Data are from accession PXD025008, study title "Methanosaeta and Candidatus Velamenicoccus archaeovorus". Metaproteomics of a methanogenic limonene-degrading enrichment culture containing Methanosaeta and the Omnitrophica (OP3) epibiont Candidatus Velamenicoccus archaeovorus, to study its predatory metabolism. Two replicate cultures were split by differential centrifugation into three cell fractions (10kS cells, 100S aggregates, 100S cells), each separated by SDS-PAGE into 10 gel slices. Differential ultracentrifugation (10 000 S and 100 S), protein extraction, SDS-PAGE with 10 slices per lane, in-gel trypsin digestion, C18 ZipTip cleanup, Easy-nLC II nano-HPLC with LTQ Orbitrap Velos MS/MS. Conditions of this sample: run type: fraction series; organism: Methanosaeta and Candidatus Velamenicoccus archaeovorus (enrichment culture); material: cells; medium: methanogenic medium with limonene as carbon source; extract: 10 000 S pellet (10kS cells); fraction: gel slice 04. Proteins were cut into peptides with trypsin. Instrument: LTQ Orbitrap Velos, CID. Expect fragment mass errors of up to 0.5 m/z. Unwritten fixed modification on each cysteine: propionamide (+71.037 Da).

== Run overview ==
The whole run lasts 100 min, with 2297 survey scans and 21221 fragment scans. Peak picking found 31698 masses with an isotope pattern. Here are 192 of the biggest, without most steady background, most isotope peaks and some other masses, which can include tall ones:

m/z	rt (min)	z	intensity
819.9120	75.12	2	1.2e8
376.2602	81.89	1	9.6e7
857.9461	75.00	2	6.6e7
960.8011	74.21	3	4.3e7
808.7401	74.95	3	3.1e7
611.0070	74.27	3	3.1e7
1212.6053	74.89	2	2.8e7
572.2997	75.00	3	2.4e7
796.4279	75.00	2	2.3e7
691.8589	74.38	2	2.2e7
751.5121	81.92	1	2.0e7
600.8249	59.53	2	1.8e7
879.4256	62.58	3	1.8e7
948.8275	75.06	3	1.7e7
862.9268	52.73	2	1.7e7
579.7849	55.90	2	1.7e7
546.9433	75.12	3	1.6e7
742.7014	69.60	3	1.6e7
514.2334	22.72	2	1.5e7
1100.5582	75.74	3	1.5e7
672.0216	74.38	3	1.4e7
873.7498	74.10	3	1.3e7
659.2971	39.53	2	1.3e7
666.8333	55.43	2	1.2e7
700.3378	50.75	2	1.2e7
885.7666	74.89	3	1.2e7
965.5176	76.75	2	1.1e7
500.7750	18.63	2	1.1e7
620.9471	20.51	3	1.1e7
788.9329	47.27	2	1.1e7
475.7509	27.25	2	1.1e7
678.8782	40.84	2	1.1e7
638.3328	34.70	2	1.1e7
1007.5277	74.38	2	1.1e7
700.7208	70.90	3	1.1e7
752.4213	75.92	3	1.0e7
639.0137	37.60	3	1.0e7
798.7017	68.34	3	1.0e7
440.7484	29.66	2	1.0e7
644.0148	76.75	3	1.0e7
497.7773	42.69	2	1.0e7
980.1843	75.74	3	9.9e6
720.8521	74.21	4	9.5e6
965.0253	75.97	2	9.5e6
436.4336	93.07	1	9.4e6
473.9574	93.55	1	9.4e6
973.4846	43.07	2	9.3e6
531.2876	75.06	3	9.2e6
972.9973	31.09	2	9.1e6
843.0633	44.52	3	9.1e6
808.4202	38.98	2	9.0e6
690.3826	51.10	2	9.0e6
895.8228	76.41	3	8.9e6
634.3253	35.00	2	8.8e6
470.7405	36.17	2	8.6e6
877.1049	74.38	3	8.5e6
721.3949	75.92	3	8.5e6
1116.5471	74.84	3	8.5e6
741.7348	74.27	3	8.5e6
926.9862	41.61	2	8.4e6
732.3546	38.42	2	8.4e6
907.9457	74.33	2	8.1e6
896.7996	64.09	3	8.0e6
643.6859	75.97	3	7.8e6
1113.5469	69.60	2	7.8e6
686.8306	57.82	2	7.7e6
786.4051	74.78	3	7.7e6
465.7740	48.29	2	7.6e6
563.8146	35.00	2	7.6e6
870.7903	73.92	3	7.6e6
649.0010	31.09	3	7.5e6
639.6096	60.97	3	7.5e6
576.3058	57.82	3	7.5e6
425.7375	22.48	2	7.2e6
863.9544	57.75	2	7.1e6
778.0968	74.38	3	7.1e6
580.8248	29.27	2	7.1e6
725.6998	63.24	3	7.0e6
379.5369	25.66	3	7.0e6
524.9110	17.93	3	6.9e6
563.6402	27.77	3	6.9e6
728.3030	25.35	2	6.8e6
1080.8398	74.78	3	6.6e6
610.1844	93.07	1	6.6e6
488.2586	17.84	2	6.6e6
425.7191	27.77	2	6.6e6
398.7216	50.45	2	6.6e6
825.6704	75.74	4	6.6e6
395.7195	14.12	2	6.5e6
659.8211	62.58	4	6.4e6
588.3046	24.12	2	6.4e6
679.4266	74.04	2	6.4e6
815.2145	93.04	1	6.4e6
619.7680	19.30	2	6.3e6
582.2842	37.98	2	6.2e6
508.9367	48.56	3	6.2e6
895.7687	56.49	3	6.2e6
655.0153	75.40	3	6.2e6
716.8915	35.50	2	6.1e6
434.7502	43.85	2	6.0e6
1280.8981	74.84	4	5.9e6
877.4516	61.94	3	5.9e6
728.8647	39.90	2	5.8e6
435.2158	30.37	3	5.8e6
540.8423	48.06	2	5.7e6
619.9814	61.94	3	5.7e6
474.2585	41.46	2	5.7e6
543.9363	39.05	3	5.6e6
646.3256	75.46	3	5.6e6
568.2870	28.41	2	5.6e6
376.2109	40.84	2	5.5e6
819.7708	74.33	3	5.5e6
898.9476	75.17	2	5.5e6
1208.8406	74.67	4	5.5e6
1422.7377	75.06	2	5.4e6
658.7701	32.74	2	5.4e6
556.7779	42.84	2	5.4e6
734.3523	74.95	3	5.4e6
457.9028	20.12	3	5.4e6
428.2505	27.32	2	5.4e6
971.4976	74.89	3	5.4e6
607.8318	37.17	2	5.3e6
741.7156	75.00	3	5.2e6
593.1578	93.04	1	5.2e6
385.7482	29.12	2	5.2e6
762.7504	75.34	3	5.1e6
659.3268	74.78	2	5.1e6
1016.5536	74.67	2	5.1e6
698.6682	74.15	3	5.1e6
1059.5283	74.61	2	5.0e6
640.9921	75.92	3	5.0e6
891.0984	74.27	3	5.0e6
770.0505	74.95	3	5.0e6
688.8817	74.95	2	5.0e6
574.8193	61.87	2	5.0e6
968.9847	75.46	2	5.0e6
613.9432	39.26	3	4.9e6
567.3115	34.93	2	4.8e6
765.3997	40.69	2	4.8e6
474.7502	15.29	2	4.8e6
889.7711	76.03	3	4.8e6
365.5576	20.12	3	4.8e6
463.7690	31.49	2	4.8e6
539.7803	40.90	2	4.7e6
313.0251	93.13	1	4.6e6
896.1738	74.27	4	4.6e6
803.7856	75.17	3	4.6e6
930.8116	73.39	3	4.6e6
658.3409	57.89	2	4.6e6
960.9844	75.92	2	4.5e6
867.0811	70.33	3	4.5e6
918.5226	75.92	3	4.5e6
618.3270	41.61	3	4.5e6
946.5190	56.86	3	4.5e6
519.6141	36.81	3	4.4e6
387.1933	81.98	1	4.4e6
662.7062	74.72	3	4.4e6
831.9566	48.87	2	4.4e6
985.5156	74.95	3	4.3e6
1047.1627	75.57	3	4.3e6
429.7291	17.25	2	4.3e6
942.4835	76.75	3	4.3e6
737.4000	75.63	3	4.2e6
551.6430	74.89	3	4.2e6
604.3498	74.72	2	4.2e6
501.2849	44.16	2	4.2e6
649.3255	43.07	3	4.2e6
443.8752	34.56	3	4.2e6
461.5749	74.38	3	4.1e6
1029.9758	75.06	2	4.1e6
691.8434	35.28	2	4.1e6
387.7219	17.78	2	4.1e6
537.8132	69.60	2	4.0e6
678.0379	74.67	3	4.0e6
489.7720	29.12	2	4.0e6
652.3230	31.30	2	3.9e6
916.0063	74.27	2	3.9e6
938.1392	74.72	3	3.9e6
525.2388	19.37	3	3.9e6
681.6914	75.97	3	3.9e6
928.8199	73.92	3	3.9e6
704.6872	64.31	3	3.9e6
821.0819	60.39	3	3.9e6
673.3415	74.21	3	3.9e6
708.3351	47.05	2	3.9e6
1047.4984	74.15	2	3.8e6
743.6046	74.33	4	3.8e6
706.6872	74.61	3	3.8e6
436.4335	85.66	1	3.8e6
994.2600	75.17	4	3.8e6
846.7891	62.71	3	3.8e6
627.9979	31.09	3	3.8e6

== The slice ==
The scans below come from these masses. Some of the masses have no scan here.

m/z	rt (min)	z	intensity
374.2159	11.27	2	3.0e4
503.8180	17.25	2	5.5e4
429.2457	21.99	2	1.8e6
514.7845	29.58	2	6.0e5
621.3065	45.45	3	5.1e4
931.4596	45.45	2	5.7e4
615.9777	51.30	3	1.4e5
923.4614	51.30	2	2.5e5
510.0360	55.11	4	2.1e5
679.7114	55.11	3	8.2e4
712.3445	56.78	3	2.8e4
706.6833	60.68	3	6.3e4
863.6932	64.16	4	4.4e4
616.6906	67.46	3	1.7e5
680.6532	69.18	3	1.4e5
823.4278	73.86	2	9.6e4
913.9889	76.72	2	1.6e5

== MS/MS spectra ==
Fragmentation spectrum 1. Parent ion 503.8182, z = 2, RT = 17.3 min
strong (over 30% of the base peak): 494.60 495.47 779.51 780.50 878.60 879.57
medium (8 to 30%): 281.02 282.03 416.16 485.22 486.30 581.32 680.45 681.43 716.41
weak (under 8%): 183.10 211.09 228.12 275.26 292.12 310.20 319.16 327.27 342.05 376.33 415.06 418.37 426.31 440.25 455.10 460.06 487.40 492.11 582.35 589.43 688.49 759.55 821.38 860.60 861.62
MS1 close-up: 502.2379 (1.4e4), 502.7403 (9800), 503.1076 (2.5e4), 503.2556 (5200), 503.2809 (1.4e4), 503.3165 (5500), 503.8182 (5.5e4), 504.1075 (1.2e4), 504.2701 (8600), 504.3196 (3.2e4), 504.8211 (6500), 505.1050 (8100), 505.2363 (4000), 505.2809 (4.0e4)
Ranked matches: {"KVVVYVATK": "high"}
Peak annotations:
- b2-NH3, 211.09
- b2, 228.12
- b3-NH3, 310.20
- y3, 319.16
- b3, 327.27
- y4, 418.37
- b4, 426.31
- prec-H2O++, 494.60
- y5, 581.32
- y5 13C, 582.35
- b5, 589.43
- y6, 680.45
- y6 13C, 681.43
- b6, 688.49
- b7, 759.55
- y7, 779.51
- y7 13C, 780.50
- y8, 878.60
- y8 13C, 879.57

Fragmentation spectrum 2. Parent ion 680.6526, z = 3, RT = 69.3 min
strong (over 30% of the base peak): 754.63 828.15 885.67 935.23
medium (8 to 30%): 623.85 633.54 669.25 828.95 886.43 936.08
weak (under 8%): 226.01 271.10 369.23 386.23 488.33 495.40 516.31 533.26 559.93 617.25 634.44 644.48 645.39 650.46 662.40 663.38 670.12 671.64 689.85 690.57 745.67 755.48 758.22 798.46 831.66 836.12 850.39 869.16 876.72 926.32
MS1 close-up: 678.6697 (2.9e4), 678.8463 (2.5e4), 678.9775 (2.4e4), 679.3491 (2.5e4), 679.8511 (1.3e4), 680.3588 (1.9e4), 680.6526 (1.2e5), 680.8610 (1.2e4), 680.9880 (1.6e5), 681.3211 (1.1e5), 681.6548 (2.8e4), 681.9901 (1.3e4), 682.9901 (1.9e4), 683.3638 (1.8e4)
Ranked matches: {"GNVDFEIFESASVFEGHR": "high"}
Peak annotations:
- b3, 271.10
- b5, 533.26
- y10++, 559.93
- y16+++, 623.85
- y11++, 633.54
- b6, 662.40
- y13++, 754.63
- y14++, 828.15
- y7, 831.66
- y15++, 885.67
- y16++, 935.23

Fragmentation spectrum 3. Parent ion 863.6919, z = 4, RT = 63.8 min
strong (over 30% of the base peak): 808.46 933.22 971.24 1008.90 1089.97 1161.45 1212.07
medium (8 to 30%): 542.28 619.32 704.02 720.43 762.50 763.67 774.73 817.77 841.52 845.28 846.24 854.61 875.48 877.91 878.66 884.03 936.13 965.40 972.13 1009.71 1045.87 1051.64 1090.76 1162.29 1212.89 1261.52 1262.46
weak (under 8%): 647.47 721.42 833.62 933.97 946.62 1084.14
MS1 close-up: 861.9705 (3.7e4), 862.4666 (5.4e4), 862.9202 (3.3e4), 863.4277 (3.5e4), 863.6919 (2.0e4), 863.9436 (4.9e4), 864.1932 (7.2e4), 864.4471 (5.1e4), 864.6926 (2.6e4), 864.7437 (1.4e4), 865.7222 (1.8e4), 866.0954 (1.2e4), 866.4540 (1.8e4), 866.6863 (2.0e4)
Ranked matches: unidentified

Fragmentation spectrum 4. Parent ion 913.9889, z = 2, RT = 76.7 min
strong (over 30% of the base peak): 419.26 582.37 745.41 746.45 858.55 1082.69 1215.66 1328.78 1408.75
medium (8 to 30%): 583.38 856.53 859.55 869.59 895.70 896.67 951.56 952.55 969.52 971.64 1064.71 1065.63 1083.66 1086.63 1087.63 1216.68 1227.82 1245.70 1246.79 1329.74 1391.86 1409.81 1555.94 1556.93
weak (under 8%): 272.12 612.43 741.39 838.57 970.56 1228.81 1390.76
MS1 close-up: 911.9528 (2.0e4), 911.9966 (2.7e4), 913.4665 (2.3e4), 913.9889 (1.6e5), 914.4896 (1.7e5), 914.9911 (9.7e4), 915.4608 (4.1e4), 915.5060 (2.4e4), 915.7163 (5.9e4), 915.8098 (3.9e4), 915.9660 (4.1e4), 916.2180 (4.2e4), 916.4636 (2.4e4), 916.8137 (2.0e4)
Ranked matches: {"TGINLLEDLLYYFPR": "high"}
Peak annotations:
- y3, 419.26
- y4, 582.37
- y4 13C, 583.38
- b6, 612.43
- b7, 741.39
- y5, 745.41
- y5 13C, 746.45
- b8-H2O, 838.57
- b8, 856.53
- y6, 858.55
- y6 13C, 859.55
- b9-H2O, 951.56
- b9-NH3, 952.55
- b9, 969.52
- b9 13C, 970.56
- y7, 971.64
- b10-H2O, 1064.71
- b10-NH3, 1065.63
- b10, 1082.69
- b10 13C, 1083.66
- y8, 1086.63
- y8 13C, 1087.63
- y9, 1215.66
- y9 13C, 1216.68
- b11-H2O, 1227.82
- b11, 1245.70
- b11 13C, 1246.79
- y10, 1328.78
- y10 13C, 1329.74
- b12-H2O, 1390.76
- b12-NH3, 1391.86
- b12, 1408.75
- b12 13C, 1409.81
- y12 or b13, 1555.94

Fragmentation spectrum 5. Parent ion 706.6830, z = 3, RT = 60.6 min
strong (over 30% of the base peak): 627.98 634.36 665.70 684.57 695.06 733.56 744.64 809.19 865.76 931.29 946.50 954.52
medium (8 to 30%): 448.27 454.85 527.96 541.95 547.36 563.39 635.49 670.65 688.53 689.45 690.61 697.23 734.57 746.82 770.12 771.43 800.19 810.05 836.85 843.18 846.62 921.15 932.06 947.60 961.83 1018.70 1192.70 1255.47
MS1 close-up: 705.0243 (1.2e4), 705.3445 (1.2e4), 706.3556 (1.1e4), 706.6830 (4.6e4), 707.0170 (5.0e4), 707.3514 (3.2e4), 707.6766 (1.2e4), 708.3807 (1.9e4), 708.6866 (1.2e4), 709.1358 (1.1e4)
Ranked matches: {"QEMIESAHCGDIVAFVGLK": "high"}
Peak annotations:
- b9-H2O++, 541.95
- y5, 563.39
- b11-H2O++, 627.98
- y6, 634.36
- y6 13C, 635.49
- y12++, 665.70
- b12-H2O++, 684.57
- y7, 733.56
- y7 13C, 734.57
- y14++, 744.64
- b7-H2O, 771.43
- y15-H2O++, 800.19
- y15++, 809.19
- b15-H2O++, 843.18
- y8, 846.62
- y16++, 865.76
- b17-H2O++, 921.15
- y17++, 931.29
- y10, 1018.70
- y11, 1192.70

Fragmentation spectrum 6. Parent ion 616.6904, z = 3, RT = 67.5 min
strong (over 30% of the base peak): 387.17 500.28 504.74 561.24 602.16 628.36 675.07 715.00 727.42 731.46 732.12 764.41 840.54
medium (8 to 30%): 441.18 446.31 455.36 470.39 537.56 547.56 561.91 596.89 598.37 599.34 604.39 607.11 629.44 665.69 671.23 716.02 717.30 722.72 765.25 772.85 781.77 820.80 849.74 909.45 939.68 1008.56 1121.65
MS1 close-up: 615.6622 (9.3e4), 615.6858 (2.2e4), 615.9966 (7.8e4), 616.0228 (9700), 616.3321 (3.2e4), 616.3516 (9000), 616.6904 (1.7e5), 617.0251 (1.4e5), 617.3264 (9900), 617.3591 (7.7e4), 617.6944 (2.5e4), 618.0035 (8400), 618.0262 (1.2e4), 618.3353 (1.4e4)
Ranked matches: {"EKVDINPLVLVQLPDR": "fairly high"}
Peak annotations:
- y3, 387.17
- b8-H2O++, 446.31
- b8++, 455.36
- y8++, 470.39
- y4, 500.28
- b9++, 504.74
- b10++, 561.24
- y5, 628.36
- y5 13C, 629.44
- b12++, 675.07
- y6, 727.42
- b13++, 731.46
- y7, 840.54
- b8, 909.45
- y8, 939.68
- b9, 1008.56
- b10, 1121.65

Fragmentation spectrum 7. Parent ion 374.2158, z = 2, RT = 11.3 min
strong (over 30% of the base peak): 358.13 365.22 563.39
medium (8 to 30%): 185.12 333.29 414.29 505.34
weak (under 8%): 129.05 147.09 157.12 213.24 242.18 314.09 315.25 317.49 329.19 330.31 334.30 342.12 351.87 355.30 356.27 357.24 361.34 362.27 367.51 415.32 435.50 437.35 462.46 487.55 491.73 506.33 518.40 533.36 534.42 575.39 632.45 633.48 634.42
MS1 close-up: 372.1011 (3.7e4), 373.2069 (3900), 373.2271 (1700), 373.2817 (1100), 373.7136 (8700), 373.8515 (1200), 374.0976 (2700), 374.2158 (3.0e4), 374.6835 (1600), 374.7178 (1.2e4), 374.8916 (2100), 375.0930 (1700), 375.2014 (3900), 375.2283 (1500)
Ranked matches: {"LATESVK": "fairly high"}
Peak annotations:
- a2, 157.12
- b2, 185.12
- y3, 333.29
- prec-H2O++, 365.22
- b4, 415.32
- y5, 563.39
- y6, 634.42

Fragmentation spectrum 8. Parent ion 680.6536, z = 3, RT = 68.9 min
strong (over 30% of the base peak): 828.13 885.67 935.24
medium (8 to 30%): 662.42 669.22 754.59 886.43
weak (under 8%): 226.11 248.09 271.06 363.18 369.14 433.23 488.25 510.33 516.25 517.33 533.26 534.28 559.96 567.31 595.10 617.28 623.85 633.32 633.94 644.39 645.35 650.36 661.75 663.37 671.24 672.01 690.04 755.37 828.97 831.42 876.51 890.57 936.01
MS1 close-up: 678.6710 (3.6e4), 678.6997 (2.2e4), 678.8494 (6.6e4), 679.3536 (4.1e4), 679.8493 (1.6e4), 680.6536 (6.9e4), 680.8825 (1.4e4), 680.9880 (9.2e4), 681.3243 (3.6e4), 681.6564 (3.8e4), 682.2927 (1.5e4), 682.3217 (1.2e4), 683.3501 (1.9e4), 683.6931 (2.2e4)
The same precursor as scan 2 and at about the same time. The peaks in common include that scan's b3, b6, y10++, y11++, y13++, y14++, y15++ and y16++.
Ranked matches: {"GNVDFEIFESASVFEGHR": "high"}
Peak annotations:
- b3, 271.06
- b5-NH3, 516.25
- b5-NH3 13C, 517.33
- y10++, 559.96
- y11++, 633.32
- b6-H2O, 644.39
- b6, 662.42
- y13++, 754.59
- y14++, 828.13
- y15-H2O++, 876.51
- y15++, 885.67
- y16++, 935.24

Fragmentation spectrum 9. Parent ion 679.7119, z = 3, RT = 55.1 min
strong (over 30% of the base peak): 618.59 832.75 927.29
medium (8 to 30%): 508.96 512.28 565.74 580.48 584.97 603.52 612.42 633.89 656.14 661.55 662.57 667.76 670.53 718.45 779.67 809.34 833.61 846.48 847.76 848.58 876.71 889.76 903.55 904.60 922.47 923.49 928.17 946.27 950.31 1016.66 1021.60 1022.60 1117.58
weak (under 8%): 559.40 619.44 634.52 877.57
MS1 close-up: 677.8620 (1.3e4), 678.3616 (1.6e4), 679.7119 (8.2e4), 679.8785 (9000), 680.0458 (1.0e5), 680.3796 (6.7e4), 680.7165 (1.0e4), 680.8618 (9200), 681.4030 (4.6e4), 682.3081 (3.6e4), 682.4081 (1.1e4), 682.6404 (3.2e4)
Ranked matches: {"AITGHDVDIVLASEKDIIK": "high"}
Peak annotations:
- y9++, 508.96
- y16+++, 584.97
- b12++, 603.52
- y17+++, 618.59
- y14++, 779.67
- b8, 809.34
- b16++ or y7, 832.75
- y16++, 876.71
- b17++, 889.76
- y8, 903.55
- y8 13C, 904.60
- b9, 922.47
- b9 13C, 923.49
- y17++, 927.29
- b18++, 946.27
- y9, 1016.66
- b10, 1021.60
- b10 13C, 1022.60

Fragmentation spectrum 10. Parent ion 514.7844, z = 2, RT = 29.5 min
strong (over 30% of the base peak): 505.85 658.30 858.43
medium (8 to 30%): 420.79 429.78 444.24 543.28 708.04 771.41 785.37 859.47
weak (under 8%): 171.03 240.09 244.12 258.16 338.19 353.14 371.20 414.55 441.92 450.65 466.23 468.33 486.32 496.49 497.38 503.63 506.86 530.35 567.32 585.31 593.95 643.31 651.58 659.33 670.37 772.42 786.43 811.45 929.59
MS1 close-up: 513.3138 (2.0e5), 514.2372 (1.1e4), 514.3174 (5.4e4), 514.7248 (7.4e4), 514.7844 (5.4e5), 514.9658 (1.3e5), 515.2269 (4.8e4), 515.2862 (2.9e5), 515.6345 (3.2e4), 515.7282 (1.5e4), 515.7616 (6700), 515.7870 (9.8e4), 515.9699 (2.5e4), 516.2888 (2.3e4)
Ranked matches: {"VASLDVPEAK": "high"}
Peak annotations:
- b2, 171.03
- b3-H2O, 240.09
- b3, 258.16
- b4-H2O, 353.14
- b4, 371.20
- y8-H2O++, 420.79
- y8++, 429.78
- y4, 444.24
- b5-H2O, 468.33
- b5, 486.32
- prec-H2O++, 505.85
- y5, 543.28
- b6-H2O, 567.32
- b6, 585.31
- y6, 658.30
- y6 13C, 659.33
- y7, 771.41
- y7 13C, 772.42
- b8, 811.45
- y8, 858.43
- y8 13C, 859.47
- y9, 929.59

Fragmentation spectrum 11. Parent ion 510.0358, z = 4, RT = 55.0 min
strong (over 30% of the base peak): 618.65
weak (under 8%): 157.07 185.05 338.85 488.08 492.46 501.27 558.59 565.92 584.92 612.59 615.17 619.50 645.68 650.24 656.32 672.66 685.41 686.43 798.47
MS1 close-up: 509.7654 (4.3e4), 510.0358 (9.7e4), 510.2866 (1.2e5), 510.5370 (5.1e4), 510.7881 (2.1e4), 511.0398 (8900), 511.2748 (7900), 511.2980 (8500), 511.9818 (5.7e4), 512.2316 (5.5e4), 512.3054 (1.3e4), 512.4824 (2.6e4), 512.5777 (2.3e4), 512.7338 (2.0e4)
Ranked matches: {"AITGHDVDIVLASEKDIIK": "fairly high"}
Peak annotations:
- y10++, 558.59
- y16+++, 584.92
- y17+++, 618.65
- y18+++, 656.32
- y12++, 672.66

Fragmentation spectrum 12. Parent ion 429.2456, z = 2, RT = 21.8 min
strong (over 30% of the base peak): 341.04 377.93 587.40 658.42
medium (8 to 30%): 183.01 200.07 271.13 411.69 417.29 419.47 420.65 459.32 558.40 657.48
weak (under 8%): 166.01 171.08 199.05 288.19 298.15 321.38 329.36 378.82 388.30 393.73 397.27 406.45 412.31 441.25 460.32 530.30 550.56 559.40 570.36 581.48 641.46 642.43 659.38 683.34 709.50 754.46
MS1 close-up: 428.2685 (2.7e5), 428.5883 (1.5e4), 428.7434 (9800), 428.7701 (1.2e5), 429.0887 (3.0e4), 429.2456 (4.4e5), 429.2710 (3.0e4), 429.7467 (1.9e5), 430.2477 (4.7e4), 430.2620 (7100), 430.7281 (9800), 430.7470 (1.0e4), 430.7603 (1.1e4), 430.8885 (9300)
Ranked matches: {"AQAGIEIR": "high"}
Peak annotations:
- b2-NH3, 183.01
- b2, 200.07
- b3, 271.13
- y2, 288.19
- y7++, 393.73
- y3, 417.29
- b5, 441.25
- y4, 530.30
- y5, 587.40
- y6-NH3, 641.46
- y6, 658.42
- y6 13C, 659.38
- b7, 683.34

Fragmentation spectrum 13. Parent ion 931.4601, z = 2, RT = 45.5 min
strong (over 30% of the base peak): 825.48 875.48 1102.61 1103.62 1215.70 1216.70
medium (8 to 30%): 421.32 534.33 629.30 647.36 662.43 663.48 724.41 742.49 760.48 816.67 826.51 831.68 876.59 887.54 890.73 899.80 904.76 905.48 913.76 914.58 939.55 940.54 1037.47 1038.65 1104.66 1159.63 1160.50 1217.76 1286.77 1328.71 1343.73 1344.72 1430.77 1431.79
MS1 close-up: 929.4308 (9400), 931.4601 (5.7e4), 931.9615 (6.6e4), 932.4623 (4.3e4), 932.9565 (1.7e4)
Ranked matches: {"ISGSSSGALYNYQLM[Oxidation]VR": "high"}
Peak annotations:
- y3, 421.32
- y4, 534.33
- b8-H2O, 629.30
- b8, 647.36
- y5, 662.43
- y5 13C, 663.48
- b9-H2O, 742.49
- b9, 760.48
- y6, 825.48
- y6 13C, 826.51
- y15++, 831.68
- b10-H2O, 905.48
- y7, 939.55
- y7 13C, 940.54
- b11, 1037.47
- y8, 1102.61
- y8 13C, 1103.62
- y9, 1215.70
- y9 13C, 1216.70
- y10, 1286.77
- b13, 1328.71
- y11, 1343.73
- y11 13C, 1344.72
- y12, 1430.77
- y12 13C, 1431.79

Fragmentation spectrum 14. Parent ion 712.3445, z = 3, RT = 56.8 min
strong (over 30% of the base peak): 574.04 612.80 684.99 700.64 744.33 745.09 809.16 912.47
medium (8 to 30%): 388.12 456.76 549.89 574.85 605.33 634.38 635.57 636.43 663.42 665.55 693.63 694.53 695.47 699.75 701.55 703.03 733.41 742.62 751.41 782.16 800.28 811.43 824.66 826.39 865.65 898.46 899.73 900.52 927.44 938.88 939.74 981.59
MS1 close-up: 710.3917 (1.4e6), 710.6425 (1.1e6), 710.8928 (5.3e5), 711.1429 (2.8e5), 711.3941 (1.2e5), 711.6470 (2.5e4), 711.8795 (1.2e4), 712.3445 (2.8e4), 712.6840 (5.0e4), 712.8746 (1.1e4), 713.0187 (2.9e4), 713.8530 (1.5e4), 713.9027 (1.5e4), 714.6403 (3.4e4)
Compared with scan 5, this peptide measures about 16.98 Da heavier. The peaks in common include that scan's y6, y7, y12++, y14++, y15++ and y16++.
Ranked matches: {"Q[Deamidated]EM[Oxidation]IESAHCGDIVAFVGLK": "medium", "QEM[Oxidation]IESAHCGDIVAFVGLK picked at isotope +1": "very low"}
A deamidated peptide is hard to tell from a heavier isotope of the unmodified one.
Peak annotations for the leading candidate:
- b3-H2O, 388.12
- y6, 634.38
- y12++, 665.55
- y13++, 700.64
- y7, 733.41
- y14++, 744.33
- b13++, 751.41
- y15++, 809.16
- y16++, 865.65
- y17++ or b17++, 938.88

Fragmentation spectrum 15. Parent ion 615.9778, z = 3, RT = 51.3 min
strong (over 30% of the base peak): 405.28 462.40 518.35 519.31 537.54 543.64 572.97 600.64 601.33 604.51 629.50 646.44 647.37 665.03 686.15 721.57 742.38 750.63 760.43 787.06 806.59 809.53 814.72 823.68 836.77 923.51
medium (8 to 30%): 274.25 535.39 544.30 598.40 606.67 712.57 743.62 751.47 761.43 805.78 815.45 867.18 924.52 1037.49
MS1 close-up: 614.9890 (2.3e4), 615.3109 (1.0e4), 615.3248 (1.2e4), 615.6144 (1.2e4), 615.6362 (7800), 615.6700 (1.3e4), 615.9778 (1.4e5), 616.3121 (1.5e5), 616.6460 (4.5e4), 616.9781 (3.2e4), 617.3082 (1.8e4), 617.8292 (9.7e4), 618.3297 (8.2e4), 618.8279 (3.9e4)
Against scan 13, this peptide measures about 15.99 Da lighter. The peaks in common include that scan's b9 and b11. Moved by the same mass, divided by the ion's charge: that scan's y3 to 405.28, y4 to 518.35, y5 to 646.44, y6 to 809.53, y15++ to 823.68.
Ranked matches: {"ISGSSSGALYNYQLMVR": "high"}
Peak annotations:
- y2, 274.25
- y3, 405.28
- b10++, 462.40
- y4, 518.35
- y8++, 543.64
- y9++ or b12++, 600.64
- y5, 646.44
- b13++, 665.03
- b14-H2O++, 712.57
- b14++, 721.57
- b9, 760.43
- b9 13C, 761.43
- b15++, 787.06
- y6, 809.53
- y15++, 823.68
- b16++, 836.77
- y16++, 867.18
- y7 or b10, 923.51
- b11, 1037.49

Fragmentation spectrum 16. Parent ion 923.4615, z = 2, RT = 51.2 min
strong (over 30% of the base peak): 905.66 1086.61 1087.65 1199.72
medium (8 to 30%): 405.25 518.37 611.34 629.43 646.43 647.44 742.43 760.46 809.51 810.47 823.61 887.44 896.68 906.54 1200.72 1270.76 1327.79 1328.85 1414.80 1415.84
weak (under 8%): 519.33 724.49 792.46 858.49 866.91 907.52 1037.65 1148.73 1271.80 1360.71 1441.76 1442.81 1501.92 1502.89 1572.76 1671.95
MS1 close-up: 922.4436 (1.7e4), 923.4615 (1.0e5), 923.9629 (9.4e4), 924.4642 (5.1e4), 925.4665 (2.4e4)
The same neutral mass as scan 15, at another charge and at about the same time. Shared peaks include scan 15's b9, b11, y3, y4, y5, y6, y15++ and y16++.
Ranked matches: {"ISGSSSGALYNYQLMVR": "high"}
Peak annotations:
- y3, 405.25
- y4, 518.37
- b6, 519.33
- y5-NH3 or b8-H2O, 629.43
- y5, 646.43
- b9-H2O, 742.43
- b9, 760.46
- y6-NH3, 792.46
- y6, 809.51
- y6 13C, 810.47
- y15++, 823.61
- y16++, 866.91
- y7-H2O or b10-H2O, 905.66
- b11, 1037.65
- y8, 1086.61
- y8 13C, 1087.65
- y9, 1199.72
- y10, 1270.76
- y10 13C, 1271.80
- y11, 1327.79
- y11 13C, 1328.85
- y12, 1414.80
- y12 13C, 1415.84
- b14, 1441.76
- b14 13C, 1442.81
- y13, 1501.92
- y13 13C, 1502.89
- b15, 1572.76
- b16, 1671.95

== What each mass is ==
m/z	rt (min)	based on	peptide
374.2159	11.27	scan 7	LATESVK
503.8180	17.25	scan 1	KVVVYVATK
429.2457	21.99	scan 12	AQAGIEIR
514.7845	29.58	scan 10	VASLDVPEAK
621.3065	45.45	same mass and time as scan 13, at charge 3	ISGSSSGALYNYQLM[Oxidation]VR
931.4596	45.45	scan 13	ISGSSSGALYNYQLM[Oxidation]VR
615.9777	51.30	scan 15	ISGSSSGALYNYQLMVR
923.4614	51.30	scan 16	ISGSSSGALYNYQLMVR
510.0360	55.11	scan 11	AITGHDVDIVLASEKDIIK
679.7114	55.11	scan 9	AITGHDVDIVLASEKDIIK
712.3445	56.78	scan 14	Q[Deamidated]EM[Oxidation]IESAHCGDIVAFVGLK (uncertain)
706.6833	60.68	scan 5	QEMIESAHCGDIVAFVGLK
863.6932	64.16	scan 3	unlabelled
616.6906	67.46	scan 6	EKVDINPLVLVQLPDR
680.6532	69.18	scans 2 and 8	GNVDFEIFESASVFEGHR
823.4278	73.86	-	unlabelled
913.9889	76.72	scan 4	TGINLLEDLLYYFPR